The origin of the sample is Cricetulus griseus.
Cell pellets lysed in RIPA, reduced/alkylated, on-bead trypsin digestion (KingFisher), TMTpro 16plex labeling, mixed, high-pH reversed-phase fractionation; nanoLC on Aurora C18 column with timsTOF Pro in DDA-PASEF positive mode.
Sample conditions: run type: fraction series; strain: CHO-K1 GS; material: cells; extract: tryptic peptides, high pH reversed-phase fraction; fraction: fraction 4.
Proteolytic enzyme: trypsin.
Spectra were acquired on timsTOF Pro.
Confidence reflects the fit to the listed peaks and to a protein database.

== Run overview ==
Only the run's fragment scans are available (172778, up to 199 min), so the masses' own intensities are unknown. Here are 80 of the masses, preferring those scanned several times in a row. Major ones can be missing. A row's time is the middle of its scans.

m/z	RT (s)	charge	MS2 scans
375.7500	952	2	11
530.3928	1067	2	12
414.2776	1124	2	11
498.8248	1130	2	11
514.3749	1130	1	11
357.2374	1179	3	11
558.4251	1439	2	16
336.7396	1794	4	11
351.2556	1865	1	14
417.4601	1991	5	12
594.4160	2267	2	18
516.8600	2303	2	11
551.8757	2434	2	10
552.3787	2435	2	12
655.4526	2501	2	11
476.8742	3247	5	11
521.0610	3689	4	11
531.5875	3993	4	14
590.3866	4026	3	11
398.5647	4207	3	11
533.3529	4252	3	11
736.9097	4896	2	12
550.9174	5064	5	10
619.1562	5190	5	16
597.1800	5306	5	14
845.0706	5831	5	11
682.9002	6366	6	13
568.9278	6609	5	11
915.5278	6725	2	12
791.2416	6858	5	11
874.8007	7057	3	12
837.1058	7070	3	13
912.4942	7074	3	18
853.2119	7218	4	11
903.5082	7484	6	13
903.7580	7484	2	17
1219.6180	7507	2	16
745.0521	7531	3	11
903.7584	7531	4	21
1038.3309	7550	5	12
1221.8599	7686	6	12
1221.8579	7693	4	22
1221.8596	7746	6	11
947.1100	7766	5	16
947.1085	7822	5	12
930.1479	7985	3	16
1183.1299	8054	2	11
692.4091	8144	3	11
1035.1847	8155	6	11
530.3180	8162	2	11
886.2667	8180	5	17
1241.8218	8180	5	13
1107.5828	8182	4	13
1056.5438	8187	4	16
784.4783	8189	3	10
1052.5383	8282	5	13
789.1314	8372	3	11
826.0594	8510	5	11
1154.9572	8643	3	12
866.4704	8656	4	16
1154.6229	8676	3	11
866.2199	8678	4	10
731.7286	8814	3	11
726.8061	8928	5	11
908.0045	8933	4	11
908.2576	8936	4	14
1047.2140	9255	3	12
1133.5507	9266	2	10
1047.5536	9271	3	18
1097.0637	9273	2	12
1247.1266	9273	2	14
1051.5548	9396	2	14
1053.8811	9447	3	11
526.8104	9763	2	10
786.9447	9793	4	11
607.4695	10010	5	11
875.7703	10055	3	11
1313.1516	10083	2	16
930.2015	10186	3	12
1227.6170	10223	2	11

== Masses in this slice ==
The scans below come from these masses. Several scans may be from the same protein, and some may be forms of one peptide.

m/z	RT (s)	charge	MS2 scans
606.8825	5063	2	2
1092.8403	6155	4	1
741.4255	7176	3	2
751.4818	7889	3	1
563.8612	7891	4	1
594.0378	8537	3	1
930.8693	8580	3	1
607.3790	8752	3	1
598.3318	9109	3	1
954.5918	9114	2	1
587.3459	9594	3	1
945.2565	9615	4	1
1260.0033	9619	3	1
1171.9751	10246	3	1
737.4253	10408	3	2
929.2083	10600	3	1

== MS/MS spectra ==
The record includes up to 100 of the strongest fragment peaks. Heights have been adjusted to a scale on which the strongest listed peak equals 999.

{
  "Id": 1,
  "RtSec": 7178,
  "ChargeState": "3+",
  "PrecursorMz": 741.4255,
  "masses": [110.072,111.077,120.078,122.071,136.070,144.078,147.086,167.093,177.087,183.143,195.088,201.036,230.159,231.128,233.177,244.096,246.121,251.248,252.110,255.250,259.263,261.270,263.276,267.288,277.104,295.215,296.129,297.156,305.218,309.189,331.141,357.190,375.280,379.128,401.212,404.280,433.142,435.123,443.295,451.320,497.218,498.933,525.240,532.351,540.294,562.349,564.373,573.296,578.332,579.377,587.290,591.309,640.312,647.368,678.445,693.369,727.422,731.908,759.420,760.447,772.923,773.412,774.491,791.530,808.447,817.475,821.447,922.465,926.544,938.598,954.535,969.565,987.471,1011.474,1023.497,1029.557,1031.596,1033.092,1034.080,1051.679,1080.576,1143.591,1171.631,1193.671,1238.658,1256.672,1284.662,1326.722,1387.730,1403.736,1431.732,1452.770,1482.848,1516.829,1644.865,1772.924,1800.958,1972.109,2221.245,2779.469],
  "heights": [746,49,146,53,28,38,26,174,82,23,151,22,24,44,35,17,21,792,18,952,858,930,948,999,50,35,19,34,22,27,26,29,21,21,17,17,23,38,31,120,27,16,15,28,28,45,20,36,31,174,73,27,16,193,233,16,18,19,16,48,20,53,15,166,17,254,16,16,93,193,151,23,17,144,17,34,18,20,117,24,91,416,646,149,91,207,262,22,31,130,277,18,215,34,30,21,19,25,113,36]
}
Fragment ions: immonium H (110.07); immonium H M+1 (111.08); immonium F (120.08); internal-GHG (252.11); internal-GC(+57.02)I (331.14); b1+ (404.28); y1+ (451.32); y2-NH3+ (562.35); y2+ (579.38); b3+ (647.37); y3+ (678.45); y10++ (731.91); b4+ (760.45); b11++ (772.92); y4-NH3+ (774.49); y4+ (791.53); b5+ (817.48); y5+ (938.60); b6+ (954.54); y6+ (1051.68); a9+ (1256.67); b9+ (1284.66); a10+ (1403.74); b10+ (1431.73); y13-H2O+ (1800.96)
Peptide: (+304.21)-VQDLGHGC(+57.02)IFLVQK(+304.21)
Conf.: almost certain, 99%
Protein: Talin-2 (I79_005377, G3H510)

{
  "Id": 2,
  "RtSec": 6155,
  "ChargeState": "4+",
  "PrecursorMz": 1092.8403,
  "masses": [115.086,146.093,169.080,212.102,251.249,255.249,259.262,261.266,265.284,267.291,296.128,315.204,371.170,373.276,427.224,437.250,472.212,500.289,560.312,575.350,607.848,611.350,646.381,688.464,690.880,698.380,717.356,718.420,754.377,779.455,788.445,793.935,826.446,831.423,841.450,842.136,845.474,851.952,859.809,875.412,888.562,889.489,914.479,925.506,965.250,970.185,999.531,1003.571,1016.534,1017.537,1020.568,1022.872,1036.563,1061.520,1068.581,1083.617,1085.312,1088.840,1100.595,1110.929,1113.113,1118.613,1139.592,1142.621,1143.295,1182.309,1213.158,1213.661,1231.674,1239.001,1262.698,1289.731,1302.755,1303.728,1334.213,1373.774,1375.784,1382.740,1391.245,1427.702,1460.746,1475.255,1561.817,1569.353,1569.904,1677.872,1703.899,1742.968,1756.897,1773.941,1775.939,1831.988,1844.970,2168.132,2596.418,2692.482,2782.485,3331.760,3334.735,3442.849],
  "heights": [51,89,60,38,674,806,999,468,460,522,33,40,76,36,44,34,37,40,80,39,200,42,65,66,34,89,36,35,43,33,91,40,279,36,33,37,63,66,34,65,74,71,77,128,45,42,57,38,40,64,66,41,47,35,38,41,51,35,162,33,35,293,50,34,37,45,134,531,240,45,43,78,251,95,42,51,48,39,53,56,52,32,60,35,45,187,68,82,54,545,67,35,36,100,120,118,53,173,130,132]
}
Fragment ions: b3+ (575.35); y2+ (611.35); b4+ (646.38); y3+ (698.38); b6+ (788.45); y4+ (826.45); y17+++ (842.14); b7+ (889.49); y5+ (925.51); y21+++ (970.19); y6-H2O+ (1020.57); y23+++ (1022.87); b9-H2O+ (1100.60); b9+ (1118.61); y16++ (1213.16); b10+ (1231.67); y17++ (1262.70); b11+ (1302.76); b12+ (1373.77); y24++ (1569.35); y12+ (1677.87); b16-NH3+ (1756.90); b16+ (1773.94); b17+ (1844.97); y26-NH3+ (3334.74)
Peptide: (+304.21)-QAAAAATQTIAASQNAAVSNK(+304.21)NPSAQQQLVQSC(+57.02)K(+304.21)
Conf.: almost certain, 99%
Protein: Talin-2 (I79_005377, G3H510)

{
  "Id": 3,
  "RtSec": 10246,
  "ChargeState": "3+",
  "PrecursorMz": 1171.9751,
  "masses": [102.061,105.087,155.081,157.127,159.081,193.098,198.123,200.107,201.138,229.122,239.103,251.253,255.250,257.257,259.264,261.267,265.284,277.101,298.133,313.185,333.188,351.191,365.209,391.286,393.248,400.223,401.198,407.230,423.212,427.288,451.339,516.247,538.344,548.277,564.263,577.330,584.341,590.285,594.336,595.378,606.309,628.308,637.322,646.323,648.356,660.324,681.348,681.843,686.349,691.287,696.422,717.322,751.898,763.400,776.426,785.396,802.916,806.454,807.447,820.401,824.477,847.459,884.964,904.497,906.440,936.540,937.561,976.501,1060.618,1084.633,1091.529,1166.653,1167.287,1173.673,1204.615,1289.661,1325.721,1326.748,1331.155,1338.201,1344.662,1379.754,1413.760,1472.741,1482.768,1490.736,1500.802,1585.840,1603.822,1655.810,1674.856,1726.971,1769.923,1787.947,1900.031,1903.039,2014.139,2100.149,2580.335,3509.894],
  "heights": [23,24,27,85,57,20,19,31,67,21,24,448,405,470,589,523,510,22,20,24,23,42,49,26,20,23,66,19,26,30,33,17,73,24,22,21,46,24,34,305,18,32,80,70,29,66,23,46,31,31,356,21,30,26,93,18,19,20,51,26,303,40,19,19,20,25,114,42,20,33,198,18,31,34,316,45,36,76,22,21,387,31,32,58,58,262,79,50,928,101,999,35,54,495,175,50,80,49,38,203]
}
Fragment ions: internal-AQL (313.19); y2+ (538.34); b3+ (577.33); y3+ (595.38); b4+ (648.36); y4+ (696.42); b5+ (776.43); y5-H2O+ (806.45); y12++ (807.45); y5+ (824.48); b6+ (847.46); y6+ (937.56); b7+ (976.50); y7+ (1084.63); b8+ (1091.53); b9+ (1204.62); y22-NH3++ (1325.72); y9+ (1326.75); b11-H2O+ (1344.66); y10+ (1413.76); b12-H2O+ (1472.74); y11-H2O+ (1482.77); b12+ (1490.74); y11+ (1500.80); b13-H2O+ (1585.84); b13+ (1603.82); b14+ (1674.86); y13+ (1726.97); b15-H2O+ (1769.92); b15+ (1787.95); b17+ (2014.14)
Peptide: (+304.21)-GSQAQAEDLSAQLALIISSQNFLQTGSK(+304.21)
Conf.: almost certain, 99%
Protein: Talin-2 (I79_005377, G3H510)

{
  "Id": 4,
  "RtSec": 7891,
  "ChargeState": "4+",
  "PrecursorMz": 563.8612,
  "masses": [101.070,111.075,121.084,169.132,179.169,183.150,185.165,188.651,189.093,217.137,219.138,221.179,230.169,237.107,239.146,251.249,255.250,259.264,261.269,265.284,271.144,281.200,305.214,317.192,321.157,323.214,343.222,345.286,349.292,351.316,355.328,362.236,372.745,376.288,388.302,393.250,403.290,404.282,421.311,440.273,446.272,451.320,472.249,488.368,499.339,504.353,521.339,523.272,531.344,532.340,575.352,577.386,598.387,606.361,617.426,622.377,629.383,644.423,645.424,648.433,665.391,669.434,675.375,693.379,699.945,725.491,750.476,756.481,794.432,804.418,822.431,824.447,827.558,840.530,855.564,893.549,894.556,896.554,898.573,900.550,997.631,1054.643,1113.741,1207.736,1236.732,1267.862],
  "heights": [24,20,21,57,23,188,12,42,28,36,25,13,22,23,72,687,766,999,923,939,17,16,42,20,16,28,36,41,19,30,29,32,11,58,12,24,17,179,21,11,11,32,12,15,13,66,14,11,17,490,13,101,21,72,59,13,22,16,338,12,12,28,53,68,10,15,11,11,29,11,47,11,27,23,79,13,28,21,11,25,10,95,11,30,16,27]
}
Fragment ions: immonium Q (101.07); cleaved tag (305.21); a1+ (376.29); b1+ (404.28); y1+ (451.32); y3++ (499.34); a2+ (504.35); b2+ (532.34); y5++ (577.39); a3+ (617.43); b3+ (645.42); b5+ (855.56)
Peptide: (+304.21)-VQIPIMLVGNK(+304.21)K(+304.21)
Conf.: almost certain, 99%
Protein: GTP-binding protein Rheb (Rheb, A0A3L7H8L8)

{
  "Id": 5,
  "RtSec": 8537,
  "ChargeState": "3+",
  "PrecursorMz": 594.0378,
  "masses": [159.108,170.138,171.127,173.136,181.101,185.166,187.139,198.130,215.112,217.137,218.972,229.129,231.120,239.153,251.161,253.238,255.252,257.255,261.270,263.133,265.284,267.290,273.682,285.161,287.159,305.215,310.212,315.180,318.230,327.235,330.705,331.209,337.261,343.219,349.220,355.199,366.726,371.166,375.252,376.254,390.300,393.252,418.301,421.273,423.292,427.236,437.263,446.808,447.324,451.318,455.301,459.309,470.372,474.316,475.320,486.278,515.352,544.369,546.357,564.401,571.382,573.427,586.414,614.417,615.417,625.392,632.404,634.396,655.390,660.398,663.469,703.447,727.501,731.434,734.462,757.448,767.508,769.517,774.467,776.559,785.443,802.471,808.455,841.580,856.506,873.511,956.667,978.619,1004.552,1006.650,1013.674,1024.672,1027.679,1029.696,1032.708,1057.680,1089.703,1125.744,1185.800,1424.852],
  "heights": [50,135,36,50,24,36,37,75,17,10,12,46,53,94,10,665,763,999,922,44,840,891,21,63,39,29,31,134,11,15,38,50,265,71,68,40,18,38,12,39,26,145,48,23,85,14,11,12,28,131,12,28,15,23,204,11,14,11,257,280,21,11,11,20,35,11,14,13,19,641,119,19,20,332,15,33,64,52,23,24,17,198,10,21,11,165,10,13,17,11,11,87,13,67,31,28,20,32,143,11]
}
Fragment ions: cleaved tag (305.22); b1+ (376.25); a2+ (447.32); y1+ (451.32); b2+ (475.32); b3+ (546.36); y2+ (564.40); a4+ (632.40); b4+ (660.40); y3+ (663.47); b5+ (731.43); y4+ (776.56); b6-NH3+ (785.44); b6+ (802.47); b7+ (873.51); y6+ (978.62); b8+ (1004.55)
Peptide: (+304.21)-AVANAAAMLVLK(+304.21)
Conf.: almost certain, 99%
Protein: Talin-2 (I79_005377, G3H510)

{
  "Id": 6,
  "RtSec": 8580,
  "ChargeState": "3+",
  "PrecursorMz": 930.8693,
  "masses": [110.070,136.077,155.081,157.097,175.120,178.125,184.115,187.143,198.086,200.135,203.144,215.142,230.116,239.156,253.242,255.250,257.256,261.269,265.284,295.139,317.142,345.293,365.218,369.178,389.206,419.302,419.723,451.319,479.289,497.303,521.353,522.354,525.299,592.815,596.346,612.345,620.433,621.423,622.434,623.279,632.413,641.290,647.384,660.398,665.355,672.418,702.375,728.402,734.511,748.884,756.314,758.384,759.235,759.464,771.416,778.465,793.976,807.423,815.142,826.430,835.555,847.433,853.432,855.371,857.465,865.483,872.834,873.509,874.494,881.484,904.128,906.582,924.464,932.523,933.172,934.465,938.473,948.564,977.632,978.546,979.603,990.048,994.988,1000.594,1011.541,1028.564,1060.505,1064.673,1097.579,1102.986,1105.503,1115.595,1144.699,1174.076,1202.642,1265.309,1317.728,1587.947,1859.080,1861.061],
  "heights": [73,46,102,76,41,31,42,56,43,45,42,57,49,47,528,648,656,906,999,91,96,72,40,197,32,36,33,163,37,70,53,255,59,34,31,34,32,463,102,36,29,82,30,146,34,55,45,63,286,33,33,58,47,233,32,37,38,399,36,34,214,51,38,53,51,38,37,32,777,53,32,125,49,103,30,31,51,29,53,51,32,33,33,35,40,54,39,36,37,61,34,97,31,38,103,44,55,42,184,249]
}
Fragment ions: internal-VDPG (369.18); y1+ (451.32); y2+ (522.35); internal-PSQVL (525.30); y3+ (621.42); a3+ (632.41); b3+ (660.40); y4+ (734.51); b4+ (759.46); y5+ (835.56); b5-NH3+ (857.47); y15-NH3++ (873.51); b5+ (874.49); y6+ (906.58); y7+ (977.63); b7-NH3+ (1011.54); b7+ (1028.56); y8+ (1064.67); b8-H2O+ (1097.58); b8+ (1115.60); b9+ (1202.64)
Peptide: (+304.21)-QNLVDPGSSPSQVLSAATIVAK(+304.21)
Conf.: almost certain, 99%
Protein: Talin-2 (I79_005377, G3H510)

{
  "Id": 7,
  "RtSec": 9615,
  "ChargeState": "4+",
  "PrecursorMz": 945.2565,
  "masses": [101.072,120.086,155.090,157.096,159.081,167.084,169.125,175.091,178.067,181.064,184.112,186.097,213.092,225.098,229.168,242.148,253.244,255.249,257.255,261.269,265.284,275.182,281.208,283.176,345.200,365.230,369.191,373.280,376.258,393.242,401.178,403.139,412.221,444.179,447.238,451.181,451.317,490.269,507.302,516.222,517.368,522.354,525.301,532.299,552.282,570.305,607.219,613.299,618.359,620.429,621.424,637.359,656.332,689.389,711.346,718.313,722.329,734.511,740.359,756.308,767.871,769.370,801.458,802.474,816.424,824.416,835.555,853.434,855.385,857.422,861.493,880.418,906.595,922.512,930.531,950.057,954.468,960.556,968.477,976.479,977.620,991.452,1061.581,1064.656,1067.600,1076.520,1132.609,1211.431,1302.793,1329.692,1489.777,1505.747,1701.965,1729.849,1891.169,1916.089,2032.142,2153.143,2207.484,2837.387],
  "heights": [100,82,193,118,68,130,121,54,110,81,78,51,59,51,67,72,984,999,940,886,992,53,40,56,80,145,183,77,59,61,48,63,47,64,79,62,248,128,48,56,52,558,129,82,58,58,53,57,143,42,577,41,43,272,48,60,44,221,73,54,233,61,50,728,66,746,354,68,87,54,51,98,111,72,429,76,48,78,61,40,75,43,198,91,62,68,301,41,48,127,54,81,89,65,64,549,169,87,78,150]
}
Relative to scan 6, the neutral mass is about 987.41 Da heavier. The peaks in common include that scan's y1+, y2+, y3+, y4+, y5+, y6+, y7+ and y8+.
Fragment ions: immonium Q (101.07); b1+ (376.26); internal-C(+57.02)QN (403.14); internal-PSQV (412.22); y1+ (451.32); internal-C(+57.02)QNL (516.22); y2+ (522.35); internal-PSQVL (525.30); b3+ (618.36); y3+ (621.42); b4+ (689.39); y4+ (734.51); b5+ (802.47); y5+ (835.56); y6+ (906.60); b6+ (930.53); y17-H2O++ (950.06); y7+ (977.62); b7+ (1061.58); y8+ (1064.66); b8+ (1132.61); b13-NH3+ (1729.85); y18+ (2032.14)
Peptide: (+304.21)-ANQAIQMAC(+57.02)QNLVDPGSSPSQVLSAATIVAK(+304.21)
Conf.: almost certain, 99%
Protein: Talin-2 (I79_005377, G3H510)

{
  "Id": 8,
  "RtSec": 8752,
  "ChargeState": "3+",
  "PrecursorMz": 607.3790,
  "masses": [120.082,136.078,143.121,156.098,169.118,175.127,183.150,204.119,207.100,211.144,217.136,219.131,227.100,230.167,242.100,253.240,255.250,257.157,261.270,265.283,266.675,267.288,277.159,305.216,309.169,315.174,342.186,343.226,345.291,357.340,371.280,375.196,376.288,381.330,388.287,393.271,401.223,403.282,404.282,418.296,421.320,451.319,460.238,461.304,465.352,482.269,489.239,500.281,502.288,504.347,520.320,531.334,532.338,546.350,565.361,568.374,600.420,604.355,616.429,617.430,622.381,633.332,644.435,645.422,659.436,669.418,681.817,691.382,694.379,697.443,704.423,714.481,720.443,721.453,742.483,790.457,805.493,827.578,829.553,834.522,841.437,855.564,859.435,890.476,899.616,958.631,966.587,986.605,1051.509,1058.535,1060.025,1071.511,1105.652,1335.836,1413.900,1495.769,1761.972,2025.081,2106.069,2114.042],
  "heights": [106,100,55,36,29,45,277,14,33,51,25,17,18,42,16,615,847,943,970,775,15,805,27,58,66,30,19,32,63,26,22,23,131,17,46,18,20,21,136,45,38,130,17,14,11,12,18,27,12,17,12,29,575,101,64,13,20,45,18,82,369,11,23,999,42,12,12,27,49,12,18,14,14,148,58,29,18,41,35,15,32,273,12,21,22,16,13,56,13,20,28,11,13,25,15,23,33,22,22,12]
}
Relative to scan 4, this peptide measures about 432.30 Da lighter. Recurring here: that scan's b1+, b2+, b3+, b5+ and y1+.
Fragment ions: cleaved tag (305.22); internal-PIM (342.19); a1+ (376.29); internal-MLVG (401.22); b1+ (404.28); y1+ (451.32); a2+ (504.35); b2+ (532.34); y2+ (565.36); a3+ (617.43); y3+ (622.38); b3+ (645.42); y4-NH3+ (704.42); a4+ (714.48); y4+ (721.45); b4+ (742.48); y5+ (834.52); b5+ (855.56); b6+ (986.61)
Peptide: (+304.21)-VQIPIMLVGNK(+304.21)
Conf.: almost certain, 99%
Protein: GTP-binding protein Rheb (Rheb, A0A3L7H8L8)

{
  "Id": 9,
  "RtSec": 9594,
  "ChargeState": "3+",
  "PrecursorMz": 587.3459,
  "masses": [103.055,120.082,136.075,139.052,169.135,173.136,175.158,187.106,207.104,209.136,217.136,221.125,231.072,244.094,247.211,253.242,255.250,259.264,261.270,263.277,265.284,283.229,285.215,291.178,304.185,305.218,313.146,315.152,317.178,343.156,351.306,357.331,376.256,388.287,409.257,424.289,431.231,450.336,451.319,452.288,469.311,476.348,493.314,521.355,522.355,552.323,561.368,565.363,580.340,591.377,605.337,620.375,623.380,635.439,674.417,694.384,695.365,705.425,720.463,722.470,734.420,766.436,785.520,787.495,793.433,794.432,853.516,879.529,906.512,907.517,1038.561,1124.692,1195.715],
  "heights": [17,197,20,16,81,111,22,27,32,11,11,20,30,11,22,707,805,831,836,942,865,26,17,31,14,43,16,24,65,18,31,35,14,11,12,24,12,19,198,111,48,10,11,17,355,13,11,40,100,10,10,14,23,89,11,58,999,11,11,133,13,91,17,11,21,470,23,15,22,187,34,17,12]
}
Fragment ions: immonium F (120.08); a1+ (424.29); internal-VLMS (431.23); y1+ (451.32); y2+ (522.36); b2+ (580.34); y3+ (635.44); b3+ (695.37); y4+ (722.47); a4+ (766.44); b4+ (794.43); y5+ (853.52); a5+ (879.53); b5+ (907.52); b6+ (1038.56)
Peptide: (+304.21)-FQDVLMSLAK(+304.21)
Conf.: almost certain, 99%
Protein: Talin-2 (I79_005377, G3H510)

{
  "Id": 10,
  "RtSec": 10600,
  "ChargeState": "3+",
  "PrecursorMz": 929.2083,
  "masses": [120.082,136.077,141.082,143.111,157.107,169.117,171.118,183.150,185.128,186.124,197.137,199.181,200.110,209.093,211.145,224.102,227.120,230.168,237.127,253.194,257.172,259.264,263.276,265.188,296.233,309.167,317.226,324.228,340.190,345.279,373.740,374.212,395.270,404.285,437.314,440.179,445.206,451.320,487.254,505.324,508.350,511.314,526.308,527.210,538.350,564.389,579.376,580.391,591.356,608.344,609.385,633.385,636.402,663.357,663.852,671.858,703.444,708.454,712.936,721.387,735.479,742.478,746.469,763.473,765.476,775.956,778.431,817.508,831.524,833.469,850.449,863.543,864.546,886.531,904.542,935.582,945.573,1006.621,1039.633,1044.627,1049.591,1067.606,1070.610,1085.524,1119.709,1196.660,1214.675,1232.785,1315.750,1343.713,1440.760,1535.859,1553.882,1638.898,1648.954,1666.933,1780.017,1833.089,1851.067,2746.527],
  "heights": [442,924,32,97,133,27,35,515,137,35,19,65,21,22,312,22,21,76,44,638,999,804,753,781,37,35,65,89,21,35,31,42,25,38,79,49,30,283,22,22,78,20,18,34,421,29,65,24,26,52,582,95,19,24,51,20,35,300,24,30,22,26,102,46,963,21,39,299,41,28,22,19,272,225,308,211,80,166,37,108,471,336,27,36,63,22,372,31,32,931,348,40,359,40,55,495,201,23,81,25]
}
Fragment ions: immonium F (120.08); immonium Y (136.08); internal-PL-CO (183.15); internal-LA (185.13); internal-PL (211.15); internal-PLI (324.23); b1+ (404.29); internal-PLIL (437.31); internal-YFE (440.18); y1+ (451.32); internal-FEPL (487.25); b2+ (505.32); internal-PLILA (508.35); internal-SYFE (527.21); y2+ (538.35); y3+ (609.39); b3+ (633.39); y4+ (708.45); b4+ (746.47); y5+ (765.48); b5+ (817.51); y6+ (864.55); b6-H2O+ (886.53); b6+ (904.54); y7+ (935.58); y8+ (1006.62); b7-H2O+ (1049.59); b7+ (1067.61); y9+ (1119.71); b8-H2O+ (1196.66); b8+ (1214.68); y10+ (1232.79); b9+ (1343.71); b10+ (1440.76); b11-H2O+ (1535.86); b12+ (1666.93); b13+ (1780.02); b14+ (1851.07)
Peptide: (+304.21)-VTQLASYFEPLILAAVGVASK(+304.21)
Conf.: highly likely, 90%
Protein: Talin-2 (I79_005377, G3H510)

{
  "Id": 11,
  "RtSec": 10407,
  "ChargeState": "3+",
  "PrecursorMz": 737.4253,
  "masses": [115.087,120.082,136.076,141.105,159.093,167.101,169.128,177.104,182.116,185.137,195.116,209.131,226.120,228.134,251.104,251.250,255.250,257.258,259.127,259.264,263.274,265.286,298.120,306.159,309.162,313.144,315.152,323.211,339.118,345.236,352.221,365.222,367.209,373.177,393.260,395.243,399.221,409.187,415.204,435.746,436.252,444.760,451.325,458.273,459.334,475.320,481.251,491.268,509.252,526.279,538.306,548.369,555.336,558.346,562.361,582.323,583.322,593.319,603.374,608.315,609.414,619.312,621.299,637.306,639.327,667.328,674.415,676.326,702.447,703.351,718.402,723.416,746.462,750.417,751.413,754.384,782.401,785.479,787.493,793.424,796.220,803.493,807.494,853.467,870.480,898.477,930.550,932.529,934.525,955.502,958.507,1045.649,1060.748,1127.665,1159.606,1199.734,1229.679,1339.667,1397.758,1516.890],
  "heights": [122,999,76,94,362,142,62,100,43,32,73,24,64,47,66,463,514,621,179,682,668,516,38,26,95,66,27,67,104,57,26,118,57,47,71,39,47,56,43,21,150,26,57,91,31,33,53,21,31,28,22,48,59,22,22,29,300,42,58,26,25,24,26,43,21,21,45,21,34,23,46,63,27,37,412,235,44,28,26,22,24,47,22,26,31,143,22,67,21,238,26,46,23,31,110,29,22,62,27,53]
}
Fragment ions: y1+ (451.33); b2+ (475.32); y8++ (583.32); b4+ (603.37); b5+ (702.45); b6-H2O+ (785.48); b6+ (803.49); y5+ (853.47); b7+ (932.53)
Peptide: (+304.21)-VAGAVTELIQAAEAMK(+304.21)
Conf.: highly likely, 90%
Protein: Talin-2 (I79_005377, G3H510)

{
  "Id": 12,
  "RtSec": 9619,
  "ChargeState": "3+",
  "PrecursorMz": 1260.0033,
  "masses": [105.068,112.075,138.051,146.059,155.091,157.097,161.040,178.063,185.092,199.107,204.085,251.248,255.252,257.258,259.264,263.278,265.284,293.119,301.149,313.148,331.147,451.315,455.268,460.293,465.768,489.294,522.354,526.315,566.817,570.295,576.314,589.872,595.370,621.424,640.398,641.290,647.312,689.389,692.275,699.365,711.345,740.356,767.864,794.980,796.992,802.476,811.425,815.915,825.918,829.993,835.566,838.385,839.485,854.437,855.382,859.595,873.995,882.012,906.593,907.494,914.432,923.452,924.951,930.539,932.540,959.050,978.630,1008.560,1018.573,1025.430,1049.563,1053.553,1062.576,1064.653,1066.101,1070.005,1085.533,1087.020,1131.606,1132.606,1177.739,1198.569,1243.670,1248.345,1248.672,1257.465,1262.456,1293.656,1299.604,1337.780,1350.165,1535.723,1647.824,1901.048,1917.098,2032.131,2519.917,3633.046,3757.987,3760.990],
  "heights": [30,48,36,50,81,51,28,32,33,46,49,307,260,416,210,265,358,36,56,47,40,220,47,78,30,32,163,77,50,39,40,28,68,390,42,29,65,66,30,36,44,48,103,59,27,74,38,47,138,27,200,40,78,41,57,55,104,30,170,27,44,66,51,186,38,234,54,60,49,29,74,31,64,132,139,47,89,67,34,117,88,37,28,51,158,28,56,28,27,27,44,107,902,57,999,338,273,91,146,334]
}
The same neutral mass as scan 7, at another charge and at about the same time. Recurring here: scan 7's b8+, y1+, y2+, y3+, y5+, y6+, y8+ and y18+.
Fragment ions: internal-SP-CO (157.10); internal-SP (185.09); internal-PSQ (313.15); y1+ (451.32); y2+ (522.35); y3+ (621.42); b4+ (689.39); y13++ (794.98); b5+ (802.48); y14-NH3++ (829.99); y5+ (835.57); y15++ (882.01); y6+ (906.59); b6+ (930.54); y17++ (959.05); y8+ (1064.65); y19++ (1066.10); b8+ (1132.61); y9+ (1177.74); y22++ (1243.67); b12+ (1647.82); y17+ (1917.10); y18+ (2032.13)
Peptide: (+304.21)-ANQAIQMAC(+57.02)QNLVDPGSSPSQVLSAATIVAK(+304.21)
Conf.: almost certain, 99%
Protein: Talin-2 (I79_005377, G3H510)

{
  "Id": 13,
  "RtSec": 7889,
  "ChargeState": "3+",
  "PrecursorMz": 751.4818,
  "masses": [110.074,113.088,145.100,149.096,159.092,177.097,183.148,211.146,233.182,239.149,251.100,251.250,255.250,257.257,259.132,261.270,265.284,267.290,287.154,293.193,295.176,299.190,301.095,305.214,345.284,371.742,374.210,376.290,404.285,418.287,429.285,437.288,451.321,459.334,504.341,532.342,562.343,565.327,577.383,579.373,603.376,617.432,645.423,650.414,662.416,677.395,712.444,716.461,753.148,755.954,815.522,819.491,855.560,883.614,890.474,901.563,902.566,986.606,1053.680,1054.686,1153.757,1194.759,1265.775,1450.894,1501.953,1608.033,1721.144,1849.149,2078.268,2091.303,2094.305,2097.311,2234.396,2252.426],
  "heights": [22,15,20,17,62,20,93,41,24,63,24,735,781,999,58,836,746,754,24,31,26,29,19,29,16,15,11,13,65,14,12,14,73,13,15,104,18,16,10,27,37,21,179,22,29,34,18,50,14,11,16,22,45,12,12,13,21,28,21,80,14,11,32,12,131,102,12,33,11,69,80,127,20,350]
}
Same neutral mass as scan 4, in a different charge state and at about the same time. Shared peaks include scan 4's b1+, b2+, b3+, b5+, y1+ and y5++.
Fragment ions: cleaved tag (305.21); a1+ (376.29); b1+ (404.29); y1+ (451.32); a2+ (504.34); b2+ (532.34); y5++ (577.38); a3+ (617.43); b3+ (645.42); b5+ (855.56); y2+ (883.61); b11++ (901.56); b6+ (986.61); y4+ (1054.69); y5+ (1153.76); y9+ (1608.03); y11+ (1849.15); precursor+ (2252.43)
Peptide: (+304.21)-VQIPIMLVGNK(+304.21)K(+304.21)
Conf.: highly likely, 90%
Protein: GTP-binding protein Rheb (Rheb, A0A3L7H8L8)

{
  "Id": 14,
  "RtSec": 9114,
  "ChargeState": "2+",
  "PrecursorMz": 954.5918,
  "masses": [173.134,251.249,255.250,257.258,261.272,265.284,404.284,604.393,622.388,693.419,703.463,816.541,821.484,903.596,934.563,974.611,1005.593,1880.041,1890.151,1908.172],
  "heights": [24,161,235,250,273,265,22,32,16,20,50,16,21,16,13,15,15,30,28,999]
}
Fragment ions: b1+ (404.28); b3+ (604.39); y3+ (622.39); y4+ (693.42); b4+ (703.46); b5+ (816.54); y5+ (821.48); b6+ (903.60); y6+ (934.56); b7+ (974.61); y7+ (1005.59); precursor+ (1908.17)
Peptide: (+304.21)-VSLVLSALQAGNK(+304.21)
Conf.: highly likely, 90%
Protein: Talin-2 (I79_005377, G3H510)

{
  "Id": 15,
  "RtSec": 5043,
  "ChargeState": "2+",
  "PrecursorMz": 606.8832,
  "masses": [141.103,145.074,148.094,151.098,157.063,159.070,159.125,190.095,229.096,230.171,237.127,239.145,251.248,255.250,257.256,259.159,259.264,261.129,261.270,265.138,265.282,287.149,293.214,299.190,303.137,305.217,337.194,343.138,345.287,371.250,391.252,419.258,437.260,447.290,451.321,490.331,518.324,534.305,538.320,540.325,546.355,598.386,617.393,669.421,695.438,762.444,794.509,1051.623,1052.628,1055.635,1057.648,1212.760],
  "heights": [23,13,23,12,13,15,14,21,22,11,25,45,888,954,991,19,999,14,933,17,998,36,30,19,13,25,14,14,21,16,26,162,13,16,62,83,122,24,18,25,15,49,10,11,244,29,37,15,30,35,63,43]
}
Fragment ions: no ion series assigned
Peptide: not identified

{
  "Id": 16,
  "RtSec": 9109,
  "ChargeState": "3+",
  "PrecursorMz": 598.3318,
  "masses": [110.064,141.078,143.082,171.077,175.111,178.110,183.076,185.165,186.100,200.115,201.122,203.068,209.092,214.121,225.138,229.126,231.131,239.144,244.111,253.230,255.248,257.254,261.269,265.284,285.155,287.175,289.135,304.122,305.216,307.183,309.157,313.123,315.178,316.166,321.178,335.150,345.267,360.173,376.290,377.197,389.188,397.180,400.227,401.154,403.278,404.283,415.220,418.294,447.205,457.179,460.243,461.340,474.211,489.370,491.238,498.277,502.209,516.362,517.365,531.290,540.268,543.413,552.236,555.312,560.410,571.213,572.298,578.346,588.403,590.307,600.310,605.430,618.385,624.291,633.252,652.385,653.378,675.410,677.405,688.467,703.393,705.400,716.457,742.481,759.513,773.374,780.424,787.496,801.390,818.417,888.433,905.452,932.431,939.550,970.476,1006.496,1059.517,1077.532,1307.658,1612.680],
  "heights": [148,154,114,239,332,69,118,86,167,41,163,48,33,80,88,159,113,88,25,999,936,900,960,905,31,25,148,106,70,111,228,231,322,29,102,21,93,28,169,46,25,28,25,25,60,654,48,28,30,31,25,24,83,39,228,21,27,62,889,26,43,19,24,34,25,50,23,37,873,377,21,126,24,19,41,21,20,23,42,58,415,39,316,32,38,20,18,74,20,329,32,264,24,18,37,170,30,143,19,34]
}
Fragment ions: internal-VNA (285.16); y2-NH3+ (289.14); cleaved tag (305.22); y3-NH3+ (360.17); a1+ (376.29); y3+ (377.20); b1+ (404.28); internal-SDLV (415.22); y4-NH3+ (474.21); a2+ (489.37); y4+ (491.24); b2+ (517.37); a3+ (560.41); b3+ (588.40); y5+ (590.31); a4+ (688.47); y6+ (703.39); b4+ (716.46); b5+ (787.50); y7-NH3+ (801.39); y7+ (818.42); y8+ (905.45); y9+ (1006.50); y10-H2O+ (1059.52); y10+ (1077.53)
Peptide: (+304.21)-VLAQATSDLVNAMR
Conf.: almost certain, 99%
Protein: Talin-2 (I79_005377, G3H510)

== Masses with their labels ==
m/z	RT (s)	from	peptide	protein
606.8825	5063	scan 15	unassigned	-
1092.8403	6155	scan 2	(+304.21)-QAAAAATQTIAASQNAAVSNK(+304.21)NPSAQQQLVQSC(+57.02)K(+304.21)	Talin-2 (G3H510)
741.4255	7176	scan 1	(+304.21)-VQDLGHGC(+57.02)IFLVQK(+304.21)	Talin-2 (G3H510)
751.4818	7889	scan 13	(+304.21)-VQIPIMLVGNK(+304.21)K(+304.21)	Rheb
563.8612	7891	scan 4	(+304.21)-VQIPIMLVGNK(+304.21)K(+304.21)	Rheb
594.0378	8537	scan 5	(+304.21)-AVANAAAMLVLK(+304.21)	Talin-2 (G3H510)
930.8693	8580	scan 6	(+304.21)-QNLVDPGSSPSQVLSAATIVAK(+304.21)	Talin-2 (G3H510)
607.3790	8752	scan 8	(+304.21)-VQIPIMLVGNK(+304.21)	Rheb
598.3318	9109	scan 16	(+304.21)-VLAQATSDLVNAMR	Talin-2 (G3H510)
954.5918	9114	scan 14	(+304.21)-VSLVLSALQAGNK(+304.21)	Talin-2 (G3H510)
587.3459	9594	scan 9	(+304.21)-FQDVLMSLAK(+304.21)	Talin-2 (G3H510)
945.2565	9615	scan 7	(+304.21)-ANQAIQMAC(+57.02)QNLVDPGSSPSQVLSAATIVAK(+304.21)	Talin-2 (G3H510)
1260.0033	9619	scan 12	(+304.21)-ANQAIQMAC(+57.02)QNLVDPGSSPSQVLSAATIVAK(+304.21)	Talin-2 (G3H510)
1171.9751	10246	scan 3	(+304.21)-GSQAQAEDLSAQLALIISSQNFLQTGSK(+304.21)	Talin-2 (G3H510)
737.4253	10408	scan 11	(+304.21)-VAGAVTELIQAAEAMK(+304.21)	Talin-2 (G3H510)
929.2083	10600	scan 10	(+304.21)-VTQLASYFEPLILAAVGVASK(+304.21)	Talin-2 (G3H510)

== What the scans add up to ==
- Scans 1, 2, 3, 5, 6, 7, 9, 10, 11, 12, 14 and 16: 11 peptides of Talin-2 (I79_005377, G3H510). These scans cover residues 669-690, 833-846, 928-961, 976-1003, 1472-1502, 1733-1753, 1921-1934, 1962-1974 and 2277-2292 of its 2542 residues.
- Scans 4, 8 and 13: 2 peptides of GTP-binding protein Rheb (Rheb, A0A3L7H8L8). These scans cover residues 110-121 of its 184 residues.